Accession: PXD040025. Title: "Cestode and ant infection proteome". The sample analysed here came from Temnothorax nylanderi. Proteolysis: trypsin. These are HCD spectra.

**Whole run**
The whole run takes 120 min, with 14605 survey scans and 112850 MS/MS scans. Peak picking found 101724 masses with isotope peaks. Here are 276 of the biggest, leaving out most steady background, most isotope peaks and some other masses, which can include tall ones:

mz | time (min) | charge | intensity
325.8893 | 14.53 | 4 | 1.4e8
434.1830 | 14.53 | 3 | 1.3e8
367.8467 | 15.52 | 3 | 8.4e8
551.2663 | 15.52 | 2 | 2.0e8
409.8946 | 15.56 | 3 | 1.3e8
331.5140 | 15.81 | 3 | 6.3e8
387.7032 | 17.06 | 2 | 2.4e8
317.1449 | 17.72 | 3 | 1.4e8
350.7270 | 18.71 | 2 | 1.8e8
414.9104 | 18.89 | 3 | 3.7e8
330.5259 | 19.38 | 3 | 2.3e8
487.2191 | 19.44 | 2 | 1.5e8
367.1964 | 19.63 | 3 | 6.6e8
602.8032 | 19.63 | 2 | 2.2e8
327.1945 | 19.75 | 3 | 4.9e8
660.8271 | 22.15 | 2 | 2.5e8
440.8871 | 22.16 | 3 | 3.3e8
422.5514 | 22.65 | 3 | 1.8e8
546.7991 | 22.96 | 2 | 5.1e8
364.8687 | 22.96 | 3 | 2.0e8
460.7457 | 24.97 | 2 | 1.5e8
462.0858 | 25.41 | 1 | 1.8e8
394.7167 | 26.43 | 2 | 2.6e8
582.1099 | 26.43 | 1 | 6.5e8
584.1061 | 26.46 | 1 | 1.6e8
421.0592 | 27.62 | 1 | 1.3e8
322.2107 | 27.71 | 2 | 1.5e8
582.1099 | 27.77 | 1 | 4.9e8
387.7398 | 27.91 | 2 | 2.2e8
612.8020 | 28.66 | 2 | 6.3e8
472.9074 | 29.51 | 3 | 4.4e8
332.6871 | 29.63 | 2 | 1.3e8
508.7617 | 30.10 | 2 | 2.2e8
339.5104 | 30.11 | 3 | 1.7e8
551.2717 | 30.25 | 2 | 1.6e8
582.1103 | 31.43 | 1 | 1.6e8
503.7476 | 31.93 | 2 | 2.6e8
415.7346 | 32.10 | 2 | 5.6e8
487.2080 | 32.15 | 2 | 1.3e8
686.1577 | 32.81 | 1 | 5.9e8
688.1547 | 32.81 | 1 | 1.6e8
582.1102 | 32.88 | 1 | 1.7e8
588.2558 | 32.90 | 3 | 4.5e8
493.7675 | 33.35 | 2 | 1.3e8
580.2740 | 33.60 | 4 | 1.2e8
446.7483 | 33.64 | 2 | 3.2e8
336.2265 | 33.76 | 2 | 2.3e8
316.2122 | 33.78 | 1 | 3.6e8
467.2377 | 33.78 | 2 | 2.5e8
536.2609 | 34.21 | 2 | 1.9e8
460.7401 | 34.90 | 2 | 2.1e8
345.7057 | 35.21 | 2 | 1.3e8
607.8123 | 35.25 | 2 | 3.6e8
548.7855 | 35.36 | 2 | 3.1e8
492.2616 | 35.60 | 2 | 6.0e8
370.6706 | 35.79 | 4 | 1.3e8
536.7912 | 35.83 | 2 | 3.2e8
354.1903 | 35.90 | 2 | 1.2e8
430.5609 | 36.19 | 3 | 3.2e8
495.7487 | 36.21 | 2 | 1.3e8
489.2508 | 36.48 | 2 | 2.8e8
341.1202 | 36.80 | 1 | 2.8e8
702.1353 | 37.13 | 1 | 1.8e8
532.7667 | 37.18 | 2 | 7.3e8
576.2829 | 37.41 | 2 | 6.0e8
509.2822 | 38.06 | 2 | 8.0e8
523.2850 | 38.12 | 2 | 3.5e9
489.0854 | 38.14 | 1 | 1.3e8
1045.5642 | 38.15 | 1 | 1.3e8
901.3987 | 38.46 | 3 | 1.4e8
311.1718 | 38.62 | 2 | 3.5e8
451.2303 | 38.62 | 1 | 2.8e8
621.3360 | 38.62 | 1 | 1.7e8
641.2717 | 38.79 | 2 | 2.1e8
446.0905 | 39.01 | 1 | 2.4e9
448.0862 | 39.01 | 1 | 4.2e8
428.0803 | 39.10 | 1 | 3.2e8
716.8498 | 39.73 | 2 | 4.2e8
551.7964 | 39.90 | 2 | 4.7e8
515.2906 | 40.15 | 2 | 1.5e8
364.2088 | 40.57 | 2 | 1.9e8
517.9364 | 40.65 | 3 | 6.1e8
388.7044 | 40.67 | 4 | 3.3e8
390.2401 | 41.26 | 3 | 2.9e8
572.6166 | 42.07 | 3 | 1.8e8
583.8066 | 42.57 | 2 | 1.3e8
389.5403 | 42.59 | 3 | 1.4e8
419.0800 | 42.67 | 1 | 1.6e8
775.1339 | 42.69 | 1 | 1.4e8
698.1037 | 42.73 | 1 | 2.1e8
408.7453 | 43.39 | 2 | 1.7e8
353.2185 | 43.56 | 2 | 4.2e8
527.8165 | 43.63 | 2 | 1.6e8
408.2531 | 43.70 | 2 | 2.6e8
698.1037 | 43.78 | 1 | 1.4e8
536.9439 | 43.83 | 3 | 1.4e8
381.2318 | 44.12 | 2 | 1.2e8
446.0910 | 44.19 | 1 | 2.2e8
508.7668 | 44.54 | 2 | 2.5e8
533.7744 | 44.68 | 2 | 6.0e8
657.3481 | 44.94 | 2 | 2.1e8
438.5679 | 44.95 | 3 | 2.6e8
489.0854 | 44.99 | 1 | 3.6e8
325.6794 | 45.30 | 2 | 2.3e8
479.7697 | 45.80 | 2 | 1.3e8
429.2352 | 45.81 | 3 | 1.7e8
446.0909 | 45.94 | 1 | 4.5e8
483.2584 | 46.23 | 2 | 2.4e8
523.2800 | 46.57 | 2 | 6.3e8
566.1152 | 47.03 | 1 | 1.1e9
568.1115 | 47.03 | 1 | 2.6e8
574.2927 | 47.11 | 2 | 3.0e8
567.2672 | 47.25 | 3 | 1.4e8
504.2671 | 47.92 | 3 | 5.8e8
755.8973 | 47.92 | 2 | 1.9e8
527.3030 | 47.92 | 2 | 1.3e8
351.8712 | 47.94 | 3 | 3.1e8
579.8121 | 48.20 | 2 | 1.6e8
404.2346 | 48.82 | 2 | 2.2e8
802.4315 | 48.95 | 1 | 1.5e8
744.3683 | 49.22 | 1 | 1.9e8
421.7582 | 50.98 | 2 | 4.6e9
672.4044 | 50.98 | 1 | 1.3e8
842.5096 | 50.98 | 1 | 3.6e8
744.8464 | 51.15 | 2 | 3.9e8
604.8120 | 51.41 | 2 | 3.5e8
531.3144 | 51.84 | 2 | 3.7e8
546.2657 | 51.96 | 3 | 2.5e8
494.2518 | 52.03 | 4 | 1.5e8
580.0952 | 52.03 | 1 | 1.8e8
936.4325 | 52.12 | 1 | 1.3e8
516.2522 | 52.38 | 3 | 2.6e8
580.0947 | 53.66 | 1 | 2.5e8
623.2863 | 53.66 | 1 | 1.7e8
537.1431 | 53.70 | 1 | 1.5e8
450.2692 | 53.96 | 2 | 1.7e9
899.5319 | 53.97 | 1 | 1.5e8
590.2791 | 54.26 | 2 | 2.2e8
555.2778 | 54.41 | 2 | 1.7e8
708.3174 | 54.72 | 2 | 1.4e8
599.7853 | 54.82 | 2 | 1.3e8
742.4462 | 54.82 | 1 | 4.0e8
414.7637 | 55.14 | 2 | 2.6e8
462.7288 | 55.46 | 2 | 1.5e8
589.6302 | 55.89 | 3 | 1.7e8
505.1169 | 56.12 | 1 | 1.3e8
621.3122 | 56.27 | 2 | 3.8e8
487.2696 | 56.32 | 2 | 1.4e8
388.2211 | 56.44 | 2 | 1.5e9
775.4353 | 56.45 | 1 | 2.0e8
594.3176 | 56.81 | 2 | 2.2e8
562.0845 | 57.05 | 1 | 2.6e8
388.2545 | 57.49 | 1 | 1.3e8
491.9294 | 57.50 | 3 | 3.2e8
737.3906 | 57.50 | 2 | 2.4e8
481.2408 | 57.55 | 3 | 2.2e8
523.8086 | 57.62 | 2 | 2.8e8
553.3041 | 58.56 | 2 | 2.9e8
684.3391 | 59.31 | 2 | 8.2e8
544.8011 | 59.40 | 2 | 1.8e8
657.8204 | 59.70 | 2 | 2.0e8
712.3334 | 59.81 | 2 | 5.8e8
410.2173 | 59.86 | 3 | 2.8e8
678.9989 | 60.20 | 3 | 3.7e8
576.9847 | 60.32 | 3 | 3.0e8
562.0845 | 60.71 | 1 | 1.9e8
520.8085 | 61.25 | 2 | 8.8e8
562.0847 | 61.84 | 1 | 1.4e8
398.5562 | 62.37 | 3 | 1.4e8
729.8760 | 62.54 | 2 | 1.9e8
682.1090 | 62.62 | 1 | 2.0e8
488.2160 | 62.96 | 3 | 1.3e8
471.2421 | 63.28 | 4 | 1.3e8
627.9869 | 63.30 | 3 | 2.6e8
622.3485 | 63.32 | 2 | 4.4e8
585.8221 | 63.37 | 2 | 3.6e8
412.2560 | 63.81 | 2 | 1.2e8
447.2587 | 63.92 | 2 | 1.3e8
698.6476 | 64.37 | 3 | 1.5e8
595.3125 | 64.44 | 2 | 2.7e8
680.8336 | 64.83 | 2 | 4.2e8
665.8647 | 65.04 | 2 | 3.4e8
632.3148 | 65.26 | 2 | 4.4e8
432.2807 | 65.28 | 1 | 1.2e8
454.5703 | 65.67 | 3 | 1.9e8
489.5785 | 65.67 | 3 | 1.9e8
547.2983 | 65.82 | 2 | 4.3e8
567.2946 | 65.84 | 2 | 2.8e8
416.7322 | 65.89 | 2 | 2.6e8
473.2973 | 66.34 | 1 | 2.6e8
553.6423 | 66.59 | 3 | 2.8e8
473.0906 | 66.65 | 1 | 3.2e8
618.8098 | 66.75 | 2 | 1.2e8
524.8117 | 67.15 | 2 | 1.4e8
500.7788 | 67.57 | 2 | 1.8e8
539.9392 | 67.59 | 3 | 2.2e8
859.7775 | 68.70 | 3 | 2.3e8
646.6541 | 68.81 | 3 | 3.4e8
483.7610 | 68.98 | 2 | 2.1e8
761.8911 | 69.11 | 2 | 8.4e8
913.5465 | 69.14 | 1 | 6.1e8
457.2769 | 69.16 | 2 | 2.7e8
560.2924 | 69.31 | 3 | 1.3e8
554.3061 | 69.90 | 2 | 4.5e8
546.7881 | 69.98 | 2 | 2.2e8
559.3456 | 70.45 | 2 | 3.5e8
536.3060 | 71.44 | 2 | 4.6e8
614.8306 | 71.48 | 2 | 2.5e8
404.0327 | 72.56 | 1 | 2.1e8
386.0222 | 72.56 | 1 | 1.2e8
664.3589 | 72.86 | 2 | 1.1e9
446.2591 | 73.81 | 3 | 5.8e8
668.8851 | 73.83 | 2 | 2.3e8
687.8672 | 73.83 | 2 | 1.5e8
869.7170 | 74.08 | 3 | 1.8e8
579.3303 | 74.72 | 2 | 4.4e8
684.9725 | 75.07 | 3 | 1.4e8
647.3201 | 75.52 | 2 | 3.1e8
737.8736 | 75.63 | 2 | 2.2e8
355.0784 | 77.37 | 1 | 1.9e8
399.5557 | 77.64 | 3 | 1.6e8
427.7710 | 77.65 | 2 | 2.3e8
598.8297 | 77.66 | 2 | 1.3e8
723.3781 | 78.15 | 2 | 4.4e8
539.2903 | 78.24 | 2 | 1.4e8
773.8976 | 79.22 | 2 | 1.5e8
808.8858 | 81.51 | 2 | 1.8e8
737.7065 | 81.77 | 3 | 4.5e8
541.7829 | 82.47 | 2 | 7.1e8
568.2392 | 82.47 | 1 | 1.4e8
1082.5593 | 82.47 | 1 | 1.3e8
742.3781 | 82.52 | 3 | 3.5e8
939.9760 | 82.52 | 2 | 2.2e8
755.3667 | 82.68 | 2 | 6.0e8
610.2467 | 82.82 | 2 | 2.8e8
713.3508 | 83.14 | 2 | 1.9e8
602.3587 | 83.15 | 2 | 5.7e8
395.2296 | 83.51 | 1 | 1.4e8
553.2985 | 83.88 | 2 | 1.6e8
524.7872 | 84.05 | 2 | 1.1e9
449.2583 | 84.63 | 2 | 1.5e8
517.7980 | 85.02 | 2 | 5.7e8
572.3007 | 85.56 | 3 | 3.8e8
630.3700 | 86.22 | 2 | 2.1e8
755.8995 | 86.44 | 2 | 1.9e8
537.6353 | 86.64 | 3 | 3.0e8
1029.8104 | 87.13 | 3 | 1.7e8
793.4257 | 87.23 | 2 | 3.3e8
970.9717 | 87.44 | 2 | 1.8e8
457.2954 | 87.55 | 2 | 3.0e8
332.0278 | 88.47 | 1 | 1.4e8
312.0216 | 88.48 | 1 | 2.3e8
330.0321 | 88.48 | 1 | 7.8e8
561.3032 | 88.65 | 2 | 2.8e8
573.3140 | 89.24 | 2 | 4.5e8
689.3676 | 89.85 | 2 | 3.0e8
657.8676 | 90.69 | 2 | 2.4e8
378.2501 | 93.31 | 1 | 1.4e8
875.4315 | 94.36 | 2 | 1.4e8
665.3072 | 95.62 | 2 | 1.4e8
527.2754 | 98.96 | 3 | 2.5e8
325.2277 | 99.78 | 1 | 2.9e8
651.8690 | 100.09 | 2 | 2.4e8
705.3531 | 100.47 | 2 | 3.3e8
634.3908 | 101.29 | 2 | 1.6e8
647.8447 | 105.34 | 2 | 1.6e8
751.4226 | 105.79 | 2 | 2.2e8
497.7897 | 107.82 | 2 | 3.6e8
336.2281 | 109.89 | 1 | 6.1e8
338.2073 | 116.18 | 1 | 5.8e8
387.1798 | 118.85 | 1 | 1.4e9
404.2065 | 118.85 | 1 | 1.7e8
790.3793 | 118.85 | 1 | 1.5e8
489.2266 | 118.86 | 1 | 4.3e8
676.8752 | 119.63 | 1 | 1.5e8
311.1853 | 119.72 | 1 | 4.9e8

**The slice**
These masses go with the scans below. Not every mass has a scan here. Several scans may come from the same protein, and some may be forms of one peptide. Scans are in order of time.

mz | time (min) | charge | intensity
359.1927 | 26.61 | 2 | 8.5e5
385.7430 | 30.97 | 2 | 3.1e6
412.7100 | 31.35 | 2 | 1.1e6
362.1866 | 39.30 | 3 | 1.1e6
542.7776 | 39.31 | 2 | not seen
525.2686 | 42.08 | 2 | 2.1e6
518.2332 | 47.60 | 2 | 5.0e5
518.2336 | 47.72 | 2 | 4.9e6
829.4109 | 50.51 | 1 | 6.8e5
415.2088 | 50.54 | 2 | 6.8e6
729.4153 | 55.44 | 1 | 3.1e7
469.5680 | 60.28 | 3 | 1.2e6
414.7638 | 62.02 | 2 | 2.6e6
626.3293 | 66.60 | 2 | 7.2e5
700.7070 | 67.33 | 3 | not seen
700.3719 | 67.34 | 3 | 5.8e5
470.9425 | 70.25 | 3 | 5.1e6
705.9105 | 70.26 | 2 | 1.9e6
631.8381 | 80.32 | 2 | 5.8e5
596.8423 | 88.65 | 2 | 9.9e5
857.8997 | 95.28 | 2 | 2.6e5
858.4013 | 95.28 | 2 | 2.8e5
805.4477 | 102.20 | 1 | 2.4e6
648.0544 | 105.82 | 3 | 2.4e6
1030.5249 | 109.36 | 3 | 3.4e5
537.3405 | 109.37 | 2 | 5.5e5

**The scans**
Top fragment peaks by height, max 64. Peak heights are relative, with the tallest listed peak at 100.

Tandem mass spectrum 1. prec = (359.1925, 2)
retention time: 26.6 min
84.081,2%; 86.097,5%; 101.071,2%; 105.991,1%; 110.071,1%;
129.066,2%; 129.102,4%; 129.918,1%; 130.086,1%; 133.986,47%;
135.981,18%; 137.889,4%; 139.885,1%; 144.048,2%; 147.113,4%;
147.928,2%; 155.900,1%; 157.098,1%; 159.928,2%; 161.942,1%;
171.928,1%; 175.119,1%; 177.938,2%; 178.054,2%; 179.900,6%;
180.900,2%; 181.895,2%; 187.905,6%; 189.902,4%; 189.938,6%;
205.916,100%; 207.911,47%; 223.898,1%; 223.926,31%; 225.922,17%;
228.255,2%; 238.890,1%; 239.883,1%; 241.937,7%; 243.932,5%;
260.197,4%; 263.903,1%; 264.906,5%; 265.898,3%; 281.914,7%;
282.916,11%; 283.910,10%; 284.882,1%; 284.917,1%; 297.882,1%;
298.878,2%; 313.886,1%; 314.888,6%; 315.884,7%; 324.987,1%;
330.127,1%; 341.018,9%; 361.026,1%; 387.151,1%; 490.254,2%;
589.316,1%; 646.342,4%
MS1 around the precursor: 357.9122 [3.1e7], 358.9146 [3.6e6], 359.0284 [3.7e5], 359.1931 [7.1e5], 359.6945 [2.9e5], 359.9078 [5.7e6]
Candidate: AGVDDIK (probable, 90%)
Source protein: Copper transport protein ATOX1 (LOC112456300, A0A6J1PXE9, Temnothorax curvispinosus)
Labelled peaks: 84.081 immonium K-NH3 | 86.097 immonium L/I | 101.071 a2 | 129.066 b2 | 129.102 y1-H2O | 130.086 y1-NH3 | 147.113 y1 | 260.197 y2 | 490.254 y4 | 589.316 y5 | 646.342 y6

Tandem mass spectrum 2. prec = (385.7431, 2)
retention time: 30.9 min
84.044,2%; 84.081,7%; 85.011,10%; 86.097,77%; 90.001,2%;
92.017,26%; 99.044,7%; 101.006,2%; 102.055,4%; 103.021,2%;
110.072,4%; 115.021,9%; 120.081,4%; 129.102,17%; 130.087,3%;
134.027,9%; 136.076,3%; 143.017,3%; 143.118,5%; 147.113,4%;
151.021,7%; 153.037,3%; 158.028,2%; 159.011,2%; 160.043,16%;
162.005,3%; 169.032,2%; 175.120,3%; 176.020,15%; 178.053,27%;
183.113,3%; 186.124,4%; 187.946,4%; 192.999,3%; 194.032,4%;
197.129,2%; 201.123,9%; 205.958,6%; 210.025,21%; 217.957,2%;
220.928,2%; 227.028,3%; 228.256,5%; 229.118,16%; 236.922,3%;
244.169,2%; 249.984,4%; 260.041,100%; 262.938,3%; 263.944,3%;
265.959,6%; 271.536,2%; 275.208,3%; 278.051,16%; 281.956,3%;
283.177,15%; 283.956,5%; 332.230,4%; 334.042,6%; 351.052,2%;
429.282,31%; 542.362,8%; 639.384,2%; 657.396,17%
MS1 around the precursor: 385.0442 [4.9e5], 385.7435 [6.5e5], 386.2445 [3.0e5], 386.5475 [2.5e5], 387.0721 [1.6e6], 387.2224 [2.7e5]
Candidate: IDLPGKK (confident, 99%)
Source protein: Copper transport protein ATOX1 (LOC112456300, A0A6J1PXE9, Temnothorax curvispinosus)
Labelled peaks: 84.081 immonium K-NH3 | 86.097 immonium L/I | 129.102 y1-H2O | 130.087 y1-NH3 | 147.113 y1 | 201.123 a2 | 229.118 b2 | 275.208 y2 | 283.177 int. PGK | 332.230 y3 | 429.282 y4 | 542.362 y5 | 639.384 y6-H2O | 657.396 y6

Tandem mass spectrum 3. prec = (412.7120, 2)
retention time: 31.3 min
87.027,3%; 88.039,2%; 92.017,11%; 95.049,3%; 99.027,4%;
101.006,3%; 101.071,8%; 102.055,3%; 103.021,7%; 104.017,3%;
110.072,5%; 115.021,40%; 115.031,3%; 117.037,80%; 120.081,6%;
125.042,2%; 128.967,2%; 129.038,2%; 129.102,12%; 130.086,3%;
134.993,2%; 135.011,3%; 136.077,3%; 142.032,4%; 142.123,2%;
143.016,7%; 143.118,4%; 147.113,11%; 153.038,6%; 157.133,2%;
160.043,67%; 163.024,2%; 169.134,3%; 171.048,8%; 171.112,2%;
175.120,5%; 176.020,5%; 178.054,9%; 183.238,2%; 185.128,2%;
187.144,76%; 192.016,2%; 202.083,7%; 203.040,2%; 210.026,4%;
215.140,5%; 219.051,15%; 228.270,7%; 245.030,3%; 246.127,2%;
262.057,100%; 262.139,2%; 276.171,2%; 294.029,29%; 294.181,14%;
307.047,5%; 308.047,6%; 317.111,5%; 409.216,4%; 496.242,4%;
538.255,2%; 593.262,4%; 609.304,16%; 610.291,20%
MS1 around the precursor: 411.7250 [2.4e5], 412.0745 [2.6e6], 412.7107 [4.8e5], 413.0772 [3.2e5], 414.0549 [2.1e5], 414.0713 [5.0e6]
Candidate: TINSDFK (likely, 80%)
Source protein: a variant or close relative of Carboxylic ester hydrolase (DBV15_00977, A0A4S2JE34, Temnothorax longispinosus), if the peptide is right
Labelled peaks: 88.039 immonium D | 120.081 immonium F | 129.102 y1-H2O | 130.086 y1-NH3 | 147.113 y1 | 187.144 a2 | 215.140 b2 | 276.171 y2-H2O | 294.181 y2 | 317.111 int. NSD | 496.242 y4 | 593.262 y5-NH3 | 610.291 y5

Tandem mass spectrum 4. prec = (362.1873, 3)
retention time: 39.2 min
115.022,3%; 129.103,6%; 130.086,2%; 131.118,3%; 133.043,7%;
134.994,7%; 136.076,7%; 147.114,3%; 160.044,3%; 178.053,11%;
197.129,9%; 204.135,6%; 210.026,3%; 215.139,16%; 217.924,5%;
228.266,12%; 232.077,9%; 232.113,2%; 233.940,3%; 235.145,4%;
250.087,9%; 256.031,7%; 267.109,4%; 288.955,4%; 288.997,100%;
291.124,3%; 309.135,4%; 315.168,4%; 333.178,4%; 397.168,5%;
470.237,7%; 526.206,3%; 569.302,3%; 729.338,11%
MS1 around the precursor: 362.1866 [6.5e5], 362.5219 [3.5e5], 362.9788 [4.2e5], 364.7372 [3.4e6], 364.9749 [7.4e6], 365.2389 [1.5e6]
Candidate: IEIC[Carbamidomethyl]VHEGK (confident, 99%)
Source protein: Carboxylic ester hydrolase (DBV15_00977, A0A4S2JE34, Temnothorax longispinosus)
Labelled peaks: 129.103 y1-H2O | 130.086 y1-NH3 | 133.043 immonium C(cam) | 147.114 y1 | 204.135 y2 | 215.139 a2 | 315.168 y3-H2O | 333.178 y3 | 470.237 y4 | 569.302 y5 | 729.338 y6

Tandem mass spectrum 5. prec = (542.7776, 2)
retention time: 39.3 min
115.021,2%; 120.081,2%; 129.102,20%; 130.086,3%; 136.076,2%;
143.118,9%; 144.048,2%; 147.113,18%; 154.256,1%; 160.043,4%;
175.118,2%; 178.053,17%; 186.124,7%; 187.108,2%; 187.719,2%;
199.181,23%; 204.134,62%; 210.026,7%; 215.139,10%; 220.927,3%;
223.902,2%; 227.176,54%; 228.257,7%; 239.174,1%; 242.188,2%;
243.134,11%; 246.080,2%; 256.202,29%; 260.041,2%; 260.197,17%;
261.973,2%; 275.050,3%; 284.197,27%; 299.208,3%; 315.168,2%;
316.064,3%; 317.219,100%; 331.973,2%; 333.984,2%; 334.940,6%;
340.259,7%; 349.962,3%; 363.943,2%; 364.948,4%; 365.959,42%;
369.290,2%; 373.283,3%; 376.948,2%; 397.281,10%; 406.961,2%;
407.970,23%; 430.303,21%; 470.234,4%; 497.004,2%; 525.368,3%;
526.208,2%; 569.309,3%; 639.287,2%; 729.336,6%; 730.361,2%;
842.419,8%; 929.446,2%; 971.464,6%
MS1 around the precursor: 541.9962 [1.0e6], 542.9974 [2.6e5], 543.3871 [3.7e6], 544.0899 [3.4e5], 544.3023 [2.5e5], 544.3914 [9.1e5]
The same neutral mass as scan 4, at another charge and at about the same time. Recurring here: scan 4's y1, y2, y4, y5 and y6.
Candidate: IEIC[Carbamidomethyl]VHEGK (confident, 99%)
Source protein: Carboxylic ester hydrolase (DBV15_00977, A0A4S2JE34, Temnothorax longispinosus)
Labelled peaks: 129.102 y1-H2O | 130.086 y1-NH3 | 147.113 y1 | 186.124 y2-H2O | 187.108 y2-NH3 | 204.134 y2 | 215.139 a2 | 243.134 b2 | 315.168 y3-H2O | 470.234 y4 | 526.208 int. C[Carbamidomethyl]VHE | 569.309 y5 | 729.336 y6 | 842.419 y7 | 971.464 y8

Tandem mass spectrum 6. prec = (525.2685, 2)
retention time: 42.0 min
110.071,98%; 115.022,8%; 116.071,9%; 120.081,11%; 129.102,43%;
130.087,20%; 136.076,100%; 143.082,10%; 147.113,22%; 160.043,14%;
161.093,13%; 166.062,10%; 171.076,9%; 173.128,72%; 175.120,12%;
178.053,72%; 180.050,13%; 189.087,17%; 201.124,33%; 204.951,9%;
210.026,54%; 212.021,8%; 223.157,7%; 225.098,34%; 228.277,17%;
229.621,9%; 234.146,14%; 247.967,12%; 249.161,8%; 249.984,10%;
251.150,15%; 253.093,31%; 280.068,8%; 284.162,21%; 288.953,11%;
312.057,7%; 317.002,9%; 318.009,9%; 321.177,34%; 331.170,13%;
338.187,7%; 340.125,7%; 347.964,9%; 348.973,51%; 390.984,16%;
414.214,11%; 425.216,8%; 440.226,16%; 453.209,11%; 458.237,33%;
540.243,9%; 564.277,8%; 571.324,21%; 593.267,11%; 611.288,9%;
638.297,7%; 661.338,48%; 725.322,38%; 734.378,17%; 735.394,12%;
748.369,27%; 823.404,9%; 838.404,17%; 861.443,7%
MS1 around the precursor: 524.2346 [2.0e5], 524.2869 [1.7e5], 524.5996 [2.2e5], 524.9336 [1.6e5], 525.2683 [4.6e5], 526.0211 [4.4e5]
Candidate: STLSPGC[Carbamidomethyl]LSK (confident, 99%)
Source protein: Carboxylic ester hydrolase (DBV15_00977, A0A4S2JE34, Temnothorax longispinosus)
Labelled peaks: 129.102 y1-H2O | 130.087 y1-NH3 | 147.113 y1 | 161.093 a2 | 171.076 b2-H2O | 189.087 b2 | 234.146 y2 | 284.162 b3-H2O | 331.170 y6++ | 564.277 y5 | 661.338 y6 | 748.369 y7 | 861.443 y8

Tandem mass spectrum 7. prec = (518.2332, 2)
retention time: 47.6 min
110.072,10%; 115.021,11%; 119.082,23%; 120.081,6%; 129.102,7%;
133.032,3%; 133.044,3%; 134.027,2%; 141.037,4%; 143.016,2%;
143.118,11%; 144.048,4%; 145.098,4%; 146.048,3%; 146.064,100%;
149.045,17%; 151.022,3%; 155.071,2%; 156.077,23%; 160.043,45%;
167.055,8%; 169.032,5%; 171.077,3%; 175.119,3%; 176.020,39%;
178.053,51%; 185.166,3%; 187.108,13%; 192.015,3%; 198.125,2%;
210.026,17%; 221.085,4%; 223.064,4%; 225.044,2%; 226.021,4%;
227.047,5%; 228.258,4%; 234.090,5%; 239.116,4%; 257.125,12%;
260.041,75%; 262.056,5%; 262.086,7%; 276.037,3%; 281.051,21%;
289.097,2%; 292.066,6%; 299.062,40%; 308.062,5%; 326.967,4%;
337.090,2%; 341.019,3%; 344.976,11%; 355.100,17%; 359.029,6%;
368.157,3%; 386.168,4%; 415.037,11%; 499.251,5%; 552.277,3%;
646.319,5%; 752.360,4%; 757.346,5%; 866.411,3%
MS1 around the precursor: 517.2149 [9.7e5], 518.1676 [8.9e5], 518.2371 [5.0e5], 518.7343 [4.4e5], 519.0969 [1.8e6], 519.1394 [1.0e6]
Candidate: TC[Carbamidomethyl]QFLETH (probable, 90%)
Source protein: Copper transport protein ATOX1 (LOC112456300, A0A6J1PXE9, Temnothorax curvispinosus)
Labelled peaks: 110.072 immonium H | 120.081 immonium F | 133.044 immonium C(cam) | 156.077 y1 | 234.090 a2 | 239.116 y2-H2O | 257.125 y2 | 262.086 b2 | 368.157 y3-H2O | 386.168 y3 | 499.251 y4 | 646.319 y5 | 757.346 y6-NH3

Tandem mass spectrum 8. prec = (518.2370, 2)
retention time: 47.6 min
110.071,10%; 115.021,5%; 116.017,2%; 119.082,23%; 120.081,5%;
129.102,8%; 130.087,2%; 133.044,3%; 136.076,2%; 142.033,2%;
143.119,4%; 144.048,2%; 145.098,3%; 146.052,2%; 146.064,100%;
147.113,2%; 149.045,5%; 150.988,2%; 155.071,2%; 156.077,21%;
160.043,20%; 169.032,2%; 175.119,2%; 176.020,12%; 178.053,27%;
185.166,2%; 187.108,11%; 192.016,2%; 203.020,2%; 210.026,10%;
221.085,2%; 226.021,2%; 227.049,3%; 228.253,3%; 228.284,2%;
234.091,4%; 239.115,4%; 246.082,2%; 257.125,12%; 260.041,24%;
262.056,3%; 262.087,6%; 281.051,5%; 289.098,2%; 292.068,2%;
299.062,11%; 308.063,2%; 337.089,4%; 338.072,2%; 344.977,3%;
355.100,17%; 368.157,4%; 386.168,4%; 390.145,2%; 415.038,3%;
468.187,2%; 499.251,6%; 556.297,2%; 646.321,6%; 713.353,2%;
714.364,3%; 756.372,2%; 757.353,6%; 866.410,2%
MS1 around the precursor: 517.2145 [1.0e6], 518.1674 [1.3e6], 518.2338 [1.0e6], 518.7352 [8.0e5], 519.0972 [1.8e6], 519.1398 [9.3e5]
Same precursor as scan 7 and at about the same time. The peaks in common include that scan's b2, y1, y2, y3, y4 and y5.
Candidate: TC[Carbamidomethyl]QFLETH (probable, 90%)
Source protein: Copper transport protein ATOX1 (LOC112456300, A0A6J1PXE9, Temnothorax curvispinosus)
Labelled peaks: 110.071 immonium H | 120.081 immonium F | 133.044 immonium C(cam) | 156.077 y1 | 234.091 a2 | 239.115 y2-H2O | 257.125 y2 | 262.087 b2 | 368.157 y3-H2O | 386.168 y3 | 390.145 b3 | 499.251 y4 | 646.321 y5 | 756.372 y6-H2O | 757.353 y6-NH3

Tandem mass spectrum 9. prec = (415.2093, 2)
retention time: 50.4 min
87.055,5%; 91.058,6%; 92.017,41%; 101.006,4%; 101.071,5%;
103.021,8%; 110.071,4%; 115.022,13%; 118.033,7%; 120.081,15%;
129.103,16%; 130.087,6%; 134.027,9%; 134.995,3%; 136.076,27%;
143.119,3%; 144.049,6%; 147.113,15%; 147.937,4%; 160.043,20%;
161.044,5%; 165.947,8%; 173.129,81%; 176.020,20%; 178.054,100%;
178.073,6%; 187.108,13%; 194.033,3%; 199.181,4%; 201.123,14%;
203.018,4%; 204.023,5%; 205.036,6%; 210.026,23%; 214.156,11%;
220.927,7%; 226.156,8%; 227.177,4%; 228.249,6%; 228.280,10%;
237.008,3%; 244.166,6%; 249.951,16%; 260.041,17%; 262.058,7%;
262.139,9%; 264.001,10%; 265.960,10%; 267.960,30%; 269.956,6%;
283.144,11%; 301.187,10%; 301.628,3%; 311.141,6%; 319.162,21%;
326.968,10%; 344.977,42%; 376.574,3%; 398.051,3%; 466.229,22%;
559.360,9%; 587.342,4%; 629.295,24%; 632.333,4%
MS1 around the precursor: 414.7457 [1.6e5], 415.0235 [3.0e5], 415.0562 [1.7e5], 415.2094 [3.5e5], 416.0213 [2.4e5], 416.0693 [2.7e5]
Candidate: SLYFGDK (confident, 99%)
Source protein: Carboxylic ester hydrolase (DBV15_00977, A0A4S2JE34, Temnothorax longispinosus)
Labelled peaks: 120.081 immonium F | 129.103 y1-H2O | 130.087 y1-NH3 | 136.076 immonium Y | 147.113 y1 | 173.129 a2 | 201.123 b2 | 262.139 y2 | 319.162 y3 | 466.229 y4 | 629.295 y5

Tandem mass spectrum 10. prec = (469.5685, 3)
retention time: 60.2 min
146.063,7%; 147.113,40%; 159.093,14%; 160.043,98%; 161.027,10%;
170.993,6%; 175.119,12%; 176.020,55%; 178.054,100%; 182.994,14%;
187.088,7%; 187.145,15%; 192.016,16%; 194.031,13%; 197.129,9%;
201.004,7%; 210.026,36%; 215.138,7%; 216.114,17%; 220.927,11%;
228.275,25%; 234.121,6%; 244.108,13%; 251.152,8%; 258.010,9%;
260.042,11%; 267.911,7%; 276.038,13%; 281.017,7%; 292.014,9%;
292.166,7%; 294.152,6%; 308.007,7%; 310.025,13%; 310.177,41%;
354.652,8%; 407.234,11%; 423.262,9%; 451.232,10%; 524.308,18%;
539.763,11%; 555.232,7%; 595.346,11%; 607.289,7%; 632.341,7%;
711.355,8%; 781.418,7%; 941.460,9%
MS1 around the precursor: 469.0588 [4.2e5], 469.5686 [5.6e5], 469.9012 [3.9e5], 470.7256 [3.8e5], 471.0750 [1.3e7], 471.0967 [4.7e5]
Candidate: NTLHC[Carbamidomethyl]WATIYK (confident, 99%)
Source protein: ADP/ATP translocase (LOC112454664, A0A6J1PQE3, Temnothorax curvispinosus)
Labelled peaks: 147.113 y1 | 159.093 immonium W | 292.166 y2-H2O | 310.177 y2 | 423.262 y3 | 524.308 y4 | 539.763 y8++ | 595.346 y5 | 781.418 y6 | 941.460 y7

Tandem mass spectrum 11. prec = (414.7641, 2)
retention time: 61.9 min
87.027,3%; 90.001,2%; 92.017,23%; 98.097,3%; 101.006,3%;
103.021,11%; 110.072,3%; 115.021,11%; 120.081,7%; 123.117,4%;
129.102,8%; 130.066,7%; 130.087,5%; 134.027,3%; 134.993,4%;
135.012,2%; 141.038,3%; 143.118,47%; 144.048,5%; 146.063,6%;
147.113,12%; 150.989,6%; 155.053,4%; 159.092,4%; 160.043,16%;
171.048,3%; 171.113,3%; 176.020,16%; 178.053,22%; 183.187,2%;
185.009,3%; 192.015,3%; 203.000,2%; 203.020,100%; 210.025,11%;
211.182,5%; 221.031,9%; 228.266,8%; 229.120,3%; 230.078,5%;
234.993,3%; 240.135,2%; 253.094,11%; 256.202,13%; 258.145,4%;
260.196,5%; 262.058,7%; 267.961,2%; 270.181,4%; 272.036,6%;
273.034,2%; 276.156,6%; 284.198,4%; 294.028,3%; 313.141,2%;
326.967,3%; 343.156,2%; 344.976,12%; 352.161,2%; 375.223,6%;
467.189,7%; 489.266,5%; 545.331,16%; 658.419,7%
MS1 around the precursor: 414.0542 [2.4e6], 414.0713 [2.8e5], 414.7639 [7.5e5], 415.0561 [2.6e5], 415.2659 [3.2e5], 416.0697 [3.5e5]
Candidate: [Carbamidomethyl]-LIGIVEK (possible, 55%)
Source protein: Carboxylic ester hydrolase (DBV15_00977, A0A4S2JE34, Temnothorax longispinosus), if the peptide is right
Labelled peaks: 129.102 y1-H2O | 130.087 y1-NH3 | 143.118 a1 | 147.113 y1 | 171.113 b1 | 256.202 a2 | 258.145 y2-H2O | 270.181 int. GIV | 276.156 y2 | 284.198 b2 | 375.223 y3 | 545.331 y5 | 658.419 y6

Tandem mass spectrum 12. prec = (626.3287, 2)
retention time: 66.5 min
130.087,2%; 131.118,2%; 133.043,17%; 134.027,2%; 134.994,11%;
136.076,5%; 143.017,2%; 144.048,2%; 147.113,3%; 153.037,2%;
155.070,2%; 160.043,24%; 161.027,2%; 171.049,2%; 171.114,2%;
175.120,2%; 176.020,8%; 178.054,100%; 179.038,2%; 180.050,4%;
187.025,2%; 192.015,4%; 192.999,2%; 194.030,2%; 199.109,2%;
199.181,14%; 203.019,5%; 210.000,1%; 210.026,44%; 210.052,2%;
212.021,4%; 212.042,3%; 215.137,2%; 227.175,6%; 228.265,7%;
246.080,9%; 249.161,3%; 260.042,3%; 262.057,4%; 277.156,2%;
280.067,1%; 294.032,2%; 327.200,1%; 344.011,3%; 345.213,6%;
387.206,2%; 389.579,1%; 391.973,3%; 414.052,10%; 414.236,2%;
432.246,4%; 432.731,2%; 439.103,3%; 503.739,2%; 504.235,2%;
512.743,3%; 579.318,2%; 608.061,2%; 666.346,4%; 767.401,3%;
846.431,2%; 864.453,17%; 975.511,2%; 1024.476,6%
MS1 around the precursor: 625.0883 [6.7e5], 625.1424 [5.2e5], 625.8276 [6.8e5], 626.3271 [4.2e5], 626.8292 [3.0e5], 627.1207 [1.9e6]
Candidate: ILC[Carbamidomethyl]PTSFSPTK selected as M+1 (confident, 99%)
Source protein: Protein NipSnap (LOC112454336, A0A6J1PQ10, Temnothorax curvispinosus)
Labelled peaks: 130.087 y1-NH3 | 133.043 immonium C(cam) | 147.113 y1 | 199.181 a2 | 227.175 b2 | 327.200 y3-H2O | 345.213 y3 | 387.206 b3 | 414.236 y4-H2O | 432.246 y4 | 432.731 y8++ | 503.739 y9-H2O++ | 504.235 y9-NH3++ | 512.743 y9++ | 579.318 y5 | 666.346 y6 | 767.401 y7 | 846.431 y8-H2O | 864.453 y8 | 1024.476 y9

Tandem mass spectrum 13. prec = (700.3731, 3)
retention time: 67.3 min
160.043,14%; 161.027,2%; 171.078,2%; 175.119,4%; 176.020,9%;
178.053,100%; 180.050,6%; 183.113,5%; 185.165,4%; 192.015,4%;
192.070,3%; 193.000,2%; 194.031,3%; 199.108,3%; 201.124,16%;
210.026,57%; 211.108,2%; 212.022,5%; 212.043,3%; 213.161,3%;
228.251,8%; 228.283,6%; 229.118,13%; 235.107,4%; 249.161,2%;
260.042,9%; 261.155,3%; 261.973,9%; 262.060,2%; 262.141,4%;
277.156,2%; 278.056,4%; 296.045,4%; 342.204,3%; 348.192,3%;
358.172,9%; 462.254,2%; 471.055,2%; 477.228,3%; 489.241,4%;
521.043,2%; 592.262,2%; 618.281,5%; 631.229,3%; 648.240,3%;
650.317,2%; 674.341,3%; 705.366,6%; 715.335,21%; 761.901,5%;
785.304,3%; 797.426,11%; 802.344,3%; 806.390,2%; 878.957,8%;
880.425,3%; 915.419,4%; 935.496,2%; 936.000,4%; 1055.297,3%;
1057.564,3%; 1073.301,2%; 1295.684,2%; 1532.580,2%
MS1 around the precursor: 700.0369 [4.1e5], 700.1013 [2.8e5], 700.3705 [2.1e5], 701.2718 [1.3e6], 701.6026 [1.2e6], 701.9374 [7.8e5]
Candidate: EVIYALNTHNIRPDSIDK selected as M+1 (confident, 99%)
Source protein: Protein NipSnap (LOC112454336, A0A6J1PQ10, Temnothorax curvispinosus)
Labelled peaks: 201.124 a2 | 211.108 b2-H2O | 229.118 b2 | 262.141 y2 | 342.204 b3 | 462.254 y4 | 674.341 y6 | 705.366 y12++ | 761.901 y13++ | 797.426 y14++ | 878.957 y15++ | 935.496 y16++ | 936.000 y16++ M+1 | 1057.564 y9 | 1295.684 y11

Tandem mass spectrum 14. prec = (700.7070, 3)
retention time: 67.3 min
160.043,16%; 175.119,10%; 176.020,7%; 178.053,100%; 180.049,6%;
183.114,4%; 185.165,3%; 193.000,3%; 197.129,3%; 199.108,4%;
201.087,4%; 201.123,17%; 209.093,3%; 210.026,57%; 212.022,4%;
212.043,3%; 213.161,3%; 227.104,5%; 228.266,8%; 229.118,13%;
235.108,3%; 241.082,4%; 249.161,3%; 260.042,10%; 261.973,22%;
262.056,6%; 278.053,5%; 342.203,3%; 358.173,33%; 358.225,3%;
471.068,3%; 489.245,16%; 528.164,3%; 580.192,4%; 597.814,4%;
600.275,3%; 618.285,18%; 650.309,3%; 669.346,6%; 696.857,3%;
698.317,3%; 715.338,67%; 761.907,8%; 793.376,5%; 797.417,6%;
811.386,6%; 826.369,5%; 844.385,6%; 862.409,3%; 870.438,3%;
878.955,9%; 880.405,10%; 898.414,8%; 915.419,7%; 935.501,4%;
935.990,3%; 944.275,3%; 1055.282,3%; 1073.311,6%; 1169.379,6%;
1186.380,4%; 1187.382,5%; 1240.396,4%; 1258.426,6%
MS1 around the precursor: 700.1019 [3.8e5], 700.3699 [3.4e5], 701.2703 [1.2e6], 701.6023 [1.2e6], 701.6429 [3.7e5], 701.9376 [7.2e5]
Candidate: EVIYALNTHNIRPDSIDK selected as M+2 (likely, 65%)
Source protein: Protein NipSnap (LOC112454336, A0A6J1PQ10, Temnothorax curvispinosus), if the peptide is right
Labelled peaks: 201.123 a2 | 229.118 b2 | 342.203 b3 | 597.814 y10++ | 696.857 y12-NH3++ | 761.907 y13++ | 797.417 y14++ | 870.438 y15-NH3++ | 878.955 y15++ | 935.501 y16++

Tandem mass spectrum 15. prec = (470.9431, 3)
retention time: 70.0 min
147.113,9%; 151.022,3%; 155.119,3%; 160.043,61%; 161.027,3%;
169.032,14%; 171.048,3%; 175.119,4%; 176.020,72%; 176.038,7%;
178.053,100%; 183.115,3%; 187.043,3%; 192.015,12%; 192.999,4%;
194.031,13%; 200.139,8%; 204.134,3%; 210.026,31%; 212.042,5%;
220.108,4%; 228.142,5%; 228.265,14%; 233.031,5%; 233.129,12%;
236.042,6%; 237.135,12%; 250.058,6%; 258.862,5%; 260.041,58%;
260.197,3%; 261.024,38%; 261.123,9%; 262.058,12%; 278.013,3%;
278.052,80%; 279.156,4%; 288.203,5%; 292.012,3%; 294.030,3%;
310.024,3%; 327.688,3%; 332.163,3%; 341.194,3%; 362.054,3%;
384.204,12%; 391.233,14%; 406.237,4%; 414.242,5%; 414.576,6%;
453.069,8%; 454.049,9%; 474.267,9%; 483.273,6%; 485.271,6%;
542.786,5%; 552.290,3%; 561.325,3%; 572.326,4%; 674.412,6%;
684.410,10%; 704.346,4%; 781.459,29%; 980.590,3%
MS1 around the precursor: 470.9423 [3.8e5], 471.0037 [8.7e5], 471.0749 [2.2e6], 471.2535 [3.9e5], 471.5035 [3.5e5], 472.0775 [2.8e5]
Candidate: GIPYAKPPIGELR (probable, 90%)
Source protein: Carboxylic ester hydrolase (DBV15_00977, A0A4S2JE34, Temnothorax longispinosus)
Labelled peaks: 175.119 y1 | 288.203 y2 | 391.233 y7++ | 414.242 y11+++ | 414.576 y11+++ M+1 | 474.267 y4 | 572.326 y10++ | 684.410 y6 | 781.459 y7 | 980.590 y9
Another precursor seems to contribute: VHFVSNIDGTHIAETLK/4 at m/z 471.00, with 147.113 y1 | 237.135 b2 | 260.197 y2 | 384.204 b3 | 483.273 b4 | 561.325 y5 | 674.412 y6

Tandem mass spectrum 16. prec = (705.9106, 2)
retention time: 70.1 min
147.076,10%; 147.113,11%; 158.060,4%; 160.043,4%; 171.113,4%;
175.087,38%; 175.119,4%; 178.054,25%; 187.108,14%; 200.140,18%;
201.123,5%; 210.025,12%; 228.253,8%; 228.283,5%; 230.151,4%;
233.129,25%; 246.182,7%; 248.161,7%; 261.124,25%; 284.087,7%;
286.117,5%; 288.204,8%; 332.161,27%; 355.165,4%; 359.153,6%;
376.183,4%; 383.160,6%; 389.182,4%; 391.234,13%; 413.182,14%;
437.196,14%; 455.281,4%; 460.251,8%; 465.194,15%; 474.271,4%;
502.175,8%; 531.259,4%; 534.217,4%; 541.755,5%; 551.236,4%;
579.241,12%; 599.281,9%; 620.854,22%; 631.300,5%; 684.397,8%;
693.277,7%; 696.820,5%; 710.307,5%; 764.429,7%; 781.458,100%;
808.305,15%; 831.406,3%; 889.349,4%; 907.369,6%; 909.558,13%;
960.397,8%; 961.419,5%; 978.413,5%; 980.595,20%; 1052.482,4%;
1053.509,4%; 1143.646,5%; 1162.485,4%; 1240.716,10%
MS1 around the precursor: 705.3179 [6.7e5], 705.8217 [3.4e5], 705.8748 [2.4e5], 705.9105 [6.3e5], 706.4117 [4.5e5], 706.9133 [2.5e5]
Same neutral mass as scan 15, at another charge and at about the same time. The peaks in common include scan 15's y1, y2, y4, y6, y7, y7++ and y9.
Candidate: GIPYAKPPIGELR (confident, 99%)
Source protein: Carboxylic ester hydrolase (DBV15_00977, A0A4S2JE34, Temnothorax longispinosus)
Labelled peaks: 171.113 b2 | 175.119 y1 | 288.204 y2 | 332.161 int. PYA | 391.234 y7++ | 455.281 y8++ | 474.271 y4 | 620.854 y11++ | 684.397 y6 | 764.429 y7-NH3 | 781.458 y7 | 909.558 y8 | 980.595 y9 | 1143.646 y10 | 1240.716 y11

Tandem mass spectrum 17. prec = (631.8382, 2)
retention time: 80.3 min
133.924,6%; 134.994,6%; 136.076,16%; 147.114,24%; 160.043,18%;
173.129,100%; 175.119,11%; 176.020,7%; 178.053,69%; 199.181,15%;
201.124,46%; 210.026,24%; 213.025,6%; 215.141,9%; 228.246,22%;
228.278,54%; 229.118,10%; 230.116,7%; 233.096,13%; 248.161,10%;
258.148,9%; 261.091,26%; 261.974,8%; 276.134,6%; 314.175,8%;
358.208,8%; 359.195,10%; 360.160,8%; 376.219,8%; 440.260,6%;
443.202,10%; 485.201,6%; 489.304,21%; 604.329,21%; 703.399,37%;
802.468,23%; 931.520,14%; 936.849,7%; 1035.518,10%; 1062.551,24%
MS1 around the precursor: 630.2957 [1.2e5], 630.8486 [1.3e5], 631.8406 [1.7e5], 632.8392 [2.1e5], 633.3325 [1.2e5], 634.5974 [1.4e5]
Candidate: SIMEVVDIQTK (confident, 99%)
Source protein: Carboxylic ester hydrolase (DBV15_00977, A0A4S2JE34, Temnothorax longispinosus)
Labelled peaks: 147.114 y1 | 173.129 a2 | 201.124 b2 | 229.118 int. EV | 233.096 int. ME-CO | 248.161 y2 | 261.091 int. ME | 358.208 y3-H2O | 359.195 y3-NH3 | 360.160 int. MEV | 376.219 y3 | 489.304 y4 | 604.329 y5 | 703.399 y6 | 802.468 y7 | 1062.551 y9

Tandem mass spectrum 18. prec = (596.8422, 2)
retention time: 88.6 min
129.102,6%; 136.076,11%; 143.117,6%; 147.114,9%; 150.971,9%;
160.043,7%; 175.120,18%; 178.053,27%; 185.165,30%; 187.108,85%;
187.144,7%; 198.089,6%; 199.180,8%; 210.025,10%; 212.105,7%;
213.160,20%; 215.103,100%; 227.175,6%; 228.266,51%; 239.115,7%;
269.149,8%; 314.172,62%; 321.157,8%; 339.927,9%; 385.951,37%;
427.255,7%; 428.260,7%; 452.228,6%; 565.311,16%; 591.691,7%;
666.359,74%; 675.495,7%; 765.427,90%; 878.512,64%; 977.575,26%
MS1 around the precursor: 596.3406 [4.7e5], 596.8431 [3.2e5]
Candidate: DVVLVTLNYR selected as M+1 (confident, 99%)
Source protein: Carboxylic ester hydrolase (DBV15_00977, A0A4S2JE34, Temnothorax longispinosus)
Labelled peaks: 136.076 immonium Y | 175.120 y1 | 185.165 int. VL-CO | 187.108 a2 | 213.160 int. VL | 215.103 b2 | 314.172 b3 | 321.157 y2-NH3 | 427.255 b4 | 452.228 y3 | 565.311 y4 | 666.359 y5 | 765.427 y6 | 878.512 y7 | 977.575 y8

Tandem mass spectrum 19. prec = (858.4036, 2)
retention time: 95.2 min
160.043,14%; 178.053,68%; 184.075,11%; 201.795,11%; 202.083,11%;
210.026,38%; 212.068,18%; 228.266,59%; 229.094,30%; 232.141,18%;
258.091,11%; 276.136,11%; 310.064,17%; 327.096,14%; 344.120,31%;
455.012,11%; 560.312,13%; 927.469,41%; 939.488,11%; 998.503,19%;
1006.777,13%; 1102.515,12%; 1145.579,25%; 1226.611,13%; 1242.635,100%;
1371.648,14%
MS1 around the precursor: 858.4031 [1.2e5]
Candidate: NNDEPFAGYFSQIGR selected as M+1 (probable, 90%)
Source protein: Protein NipSnap (LOC112454336, A0A6J1PQ10, Temnothorax curvispinosus)
Labelled peaks: 212.068 b2-NH3 | 229.094 b2 | 232.141 y2 | 276.136 int. FAG | 327.096 b3-NH3 | 344.120 b3 | 560.312 y5 | 927.469 y8 | 998.503 y9 | 1145.579 y10 | 1242.635 y11 | 1371.648 y12

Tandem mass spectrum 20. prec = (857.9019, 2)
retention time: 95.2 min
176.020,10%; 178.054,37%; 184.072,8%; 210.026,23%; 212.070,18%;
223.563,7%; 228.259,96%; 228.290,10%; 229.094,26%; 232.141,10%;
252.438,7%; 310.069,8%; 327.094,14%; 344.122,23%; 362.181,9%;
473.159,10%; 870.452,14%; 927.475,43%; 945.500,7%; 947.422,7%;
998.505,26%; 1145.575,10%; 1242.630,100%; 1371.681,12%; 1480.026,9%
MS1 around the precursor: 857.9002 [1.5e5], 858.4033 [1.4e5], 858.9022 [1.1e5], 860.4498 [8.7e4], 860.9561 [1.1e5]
Candidate: NNDEPFAGYFSQIGR (probable, 90%)
Source protein: Protein NipSnap (LOC112454336, A0A6J1PQ10, Temnothorax curvispinosus)
Labelled peaks: 212.070 b2-NH3 | 229.094 b2 | 232.141 y2 | 327.094 b3-NH3 | 344.122 b3 | 473.159 b4 | 870.452 y7 | 927.475 y8 | 998.505 y9 | 1145.575 y10 | 1242.630 y11 | 1371.681 y12

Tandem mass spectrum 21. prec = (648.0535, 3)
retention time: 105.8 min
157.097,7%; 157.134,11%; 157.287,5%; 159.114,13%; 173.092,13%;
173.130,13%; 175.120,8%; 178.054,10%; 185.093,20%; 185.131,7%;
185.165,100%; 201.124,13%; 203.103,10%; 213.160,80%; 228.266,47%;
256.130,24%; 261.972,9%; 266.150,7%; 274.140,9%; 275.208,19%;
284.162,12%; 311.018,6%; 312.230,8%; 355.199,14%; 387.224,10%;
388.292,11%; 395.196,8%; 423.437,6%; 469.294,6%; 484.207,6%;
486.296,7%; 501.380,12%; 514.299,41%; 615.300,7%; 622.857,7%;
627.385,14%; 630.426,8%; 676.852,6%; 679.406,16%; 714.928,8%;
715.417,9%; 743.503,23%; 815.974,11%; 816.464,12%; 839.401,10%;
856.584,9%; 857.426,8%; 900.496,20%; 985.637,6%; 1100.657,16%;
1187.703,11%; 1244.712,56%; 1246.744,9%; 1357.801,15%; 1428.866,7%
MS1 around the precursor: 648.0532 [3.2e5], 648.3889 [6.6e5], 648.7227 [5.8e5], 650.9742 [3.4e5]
Candidate: VLVTTALGSDEILEIIKK (confident, 99%)
Source protein: Copper transport protein ATOX1 (LOC112456300, A0A6J1PXE9, Temnothorax curvispinosus)
Labelled peaks: 157.134 int. AL-CO | 173.092 int. TA | 173.130 int. VT-CO | 185.093 int. TT-H2O | 185.131 int. AL | 185.165 a2 | 201.124 int. VT | 203.103 int. TT | 213.160 b2 | 256.130 int. TTA-H2O | 274.140 int. TTA | 275.208 y2 | 312.230 b3 | 387.224 int. TTAL | 388.292 y3 | 501.380 y4 | 622.857 y11++ | 630.426 y5 | 679.406 y12++ | 714.928 y13++ | 743.503 y6 | 815.974 y15++ | 856.584 y7 | 985.637 y8 | 1100.657 y9 | 1187.703 y10 | 1244.712 y11 | 1357.801 y12 | 1428.866 y13

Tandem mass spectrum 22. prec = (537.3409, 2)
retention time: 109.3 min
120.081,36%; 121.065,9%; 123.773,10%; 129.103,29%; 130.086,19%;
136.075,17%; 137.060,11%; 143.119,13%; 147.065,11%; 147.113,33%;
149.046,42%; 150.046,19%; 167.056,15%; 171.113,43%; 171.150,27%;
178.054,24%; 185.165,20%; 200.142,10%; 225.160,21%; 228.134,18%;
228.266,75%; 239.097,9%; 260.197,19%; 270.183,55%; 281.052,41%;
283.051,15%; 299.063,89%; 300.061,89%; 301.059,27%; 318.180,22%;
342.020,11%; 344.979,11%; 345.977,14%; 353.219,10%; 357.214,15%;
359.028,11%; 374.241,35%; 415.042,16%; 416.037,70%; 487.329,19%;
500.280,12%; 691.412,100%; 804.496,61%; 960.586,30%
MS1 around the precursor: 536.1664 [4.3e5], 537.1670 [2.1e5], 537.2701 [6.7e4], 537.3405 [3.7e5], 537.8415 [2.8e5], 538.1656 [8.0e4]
Candidate: LGVLGFLNLK (confident, 99%)
Source protein: Carboxylic ester hydrolase (DBV15_00977, A0A4S2JE34, Temnothorax longispinosus)
Labelled peaks: 120.081 immonium F | 129.103 y1-H2O | 130.086 y1-NH3 | 143.119 a2 | 147.113 y1 | 171.113 b2 | 260.197 y2 | 270.183 b3 | 318.180 int. LGF | 357.214 y3-NH3 | 374.241 y3 | 487.329 y4 | 691.412 y6 | 804.496 y7 | 960.586 y9

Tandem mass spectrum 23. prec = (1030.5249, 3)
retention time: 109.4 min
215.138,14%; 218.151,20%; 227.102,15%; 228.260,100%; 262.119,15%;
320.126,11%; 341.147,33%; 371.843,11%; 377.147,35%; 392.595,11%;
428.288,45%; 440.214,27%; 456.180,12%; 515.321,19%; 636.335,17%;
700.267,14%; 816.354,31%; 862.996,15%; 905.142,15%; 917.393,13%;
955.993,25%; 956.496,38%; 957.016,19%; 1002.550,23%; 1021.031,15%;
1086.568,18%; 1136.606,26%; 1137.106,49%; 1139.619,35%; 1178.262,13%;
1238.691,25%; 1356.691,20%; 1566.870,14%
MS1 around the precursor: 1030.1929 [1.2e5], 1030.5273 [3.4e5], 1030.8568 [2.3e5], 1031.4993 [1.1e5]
Candidate: FGGDPENVTIFGESAGGTLVHC[Carbamidomethyl]LTLSPLAK selected as M+2 (probable, 90%)
Source protein: Carboxylic ester hydrolase (DBV15_00977, A0A4S2JE34, Temnothorax longispinosus)
Labelled peaks: 215.138 int. TI | 218.151 y2 | 227.102 int. PE | 262.119 b3 | 341.147 int. PEN | 377.147 b4 | 428.288 y4 | 440.214 int. PENV | 456.180 b5-H2O | 515.321 y5 | 700.267 b7-NH3 | 816.354 b8 | 917.393 b9 | 955.993 y19++ | 956.496 y19++ M+1 | 1002.550 y9 | 1021.031 y20-NH3++ | 1136.606 y22++ | 1137.106 y22++ M+1 | 1139.619 y10 | 1238.691 y11 | 1566.870 y15

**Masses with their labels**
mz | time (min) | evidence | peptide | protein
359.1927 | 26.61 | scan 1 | AGVDDIK | Copper transport protein ATOX1 (A0A6J1PXE9)
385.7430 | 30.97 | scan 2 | IDLPGKK | Copper transport protein ATOX1 (A0A6J1PXE9)
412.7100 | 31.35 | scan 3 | TINSDFK (uncertain) | a variant or close relative of Carboxylic ester hydrolase (A0A4S2JE34), if the peptide is right
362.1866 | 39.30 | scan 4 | IEIC[Carbamidomethyl]VHEGK | Carboxylic ester hydrolase (A0A4S2JE34)
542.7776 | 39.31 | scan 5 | IEIC[Carbamidomethyl]VHEGK | Carboxylic ester hydrolase (A0A4S2JE34)
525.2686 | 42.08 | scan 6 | STLSPGC[Carbamidomethyl]LSK | Carboxylic ester hydrolase (A0A4S2JE34)
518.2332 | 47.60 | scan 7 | TC[Carbamidomethyl]QFLETH | Copper transport protein ATOX1 (A0A6J1PXE9)
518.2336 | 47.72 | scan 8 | TC[Carbamidomethyl]QFLETH | Copper transport protein ATOX1 (A0A6J1PXE9)
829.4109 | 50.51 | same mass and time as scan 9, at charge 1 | SLYFGDK | Carboxylic ester hydrolase (A0A4S2JE34)
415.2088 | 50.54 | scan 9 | SLYFGDK | Carboxylic ester hydrolase (A0A4S2JE34)
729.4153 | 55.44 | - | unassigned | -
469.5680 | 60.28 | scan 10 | NTLHC[Carbamidomethyl]WATIYK | ADP/ATP translocase (A0A6J1PQE3)
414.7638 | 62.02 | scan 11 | [Carbamidomethyl]-LIGIVEK (uncertain) | Carboxylic ester hydrolase (A0A4S2JE34), if the peptide is right
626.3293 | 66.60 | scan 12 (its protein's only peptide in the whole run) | ILC[Carbamidomethyl]PTSFSPTK selected as M+1 | Protein NipSnap (A0A6J1PQ10) (rests on one peptide)
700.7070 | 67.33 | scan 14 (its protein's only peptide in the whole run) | EVIYALNTHNIRPDSIDK selected as M+2 (uncertain) | Protein NipSnap (A0A6J1PQ10), if the peptide is right (rests on one peptide)
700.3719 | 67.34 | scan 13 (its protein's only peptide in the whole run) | EVIYALNTHNIRPDSIDK selected as M+1 | Protein NipSnap (A0A6J1PQ10) (rests on one peptide)
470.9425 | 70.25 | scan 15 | GIPYAKPPIGELR | Carboxylic ester hydrolase (A0A4S2JE34)
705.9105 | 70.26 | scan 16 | GIPYAKPPIGELR | Carboxylic ester hydrolase (A0A4S2JE34)
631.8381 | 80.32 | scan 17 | SIMEVVDIQTK | Carboxylic ester hydrolase (A0A4S2JE34)
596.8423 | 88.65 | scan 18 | DVVLVTLNYR selected as M+1 | Carboxylic ester hydrolase (A0A4S2JE34)
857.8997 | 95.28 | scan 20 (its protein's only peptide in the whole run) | NNDEPFAGYFSQIGR | Protein NipSnap (A0A6J1PQ10) (rests on one peptide)
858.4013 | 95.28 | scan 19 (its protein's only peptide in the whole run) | NNDEPFAGYFSQIGR selected as M+1 | Protein NipSnap (A0A6J1PQ10) (rests on one peptide)
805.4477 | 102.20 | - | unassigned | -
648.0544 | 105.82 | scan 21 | VLVTTALGSDEILEIIKK | Copper transport protein ATOX1 (A0A6J1PXE9)
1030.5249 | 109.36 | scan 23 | FGGDPENVTIFGESAGGTLVHC[Carbamidomethyl]LTLSPLAK selected as M+2 | Carboxylic ester hydrolase (A0A4S2JE34)
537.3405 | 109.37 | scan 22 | LGVLGFLNLK | Carboxylic ester hydrolase (A0A4S2JE34)

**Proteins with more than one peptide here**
- Scans 1, 2, 7, 8 and 21: 4 peptides of Copper transport protein ATOX1 (LOC112456300, A0A6J1PXE9, Temnothorax curvispinosus). These scans cover residues 80-111 and 115-122 of its 122 residues.
- Scans 4, 5, 6, 9, 15, 16, 17, 18, 22 and 23: 8 peptides of Carboxylic ester hydrolase (DBV15_00977, A0A4S2JE34, Temnothorax longispinosus). These scans cover residues 6-14, 33-45, 114-133, 160-189, 332-341, 354-360 and 382-392 of its 663 residues. Scans 3 and 11 may belong here too.
- Scans 12, 13, 19 and 20: 3 peptides of Protein NipSnap (LOC112454336, A0A6J1PQ10, Temnothorax curvispinosus). These scans cover residues 68-85, 213-227 and 274-284 of its 284 residues. Scan 14 may belong here too.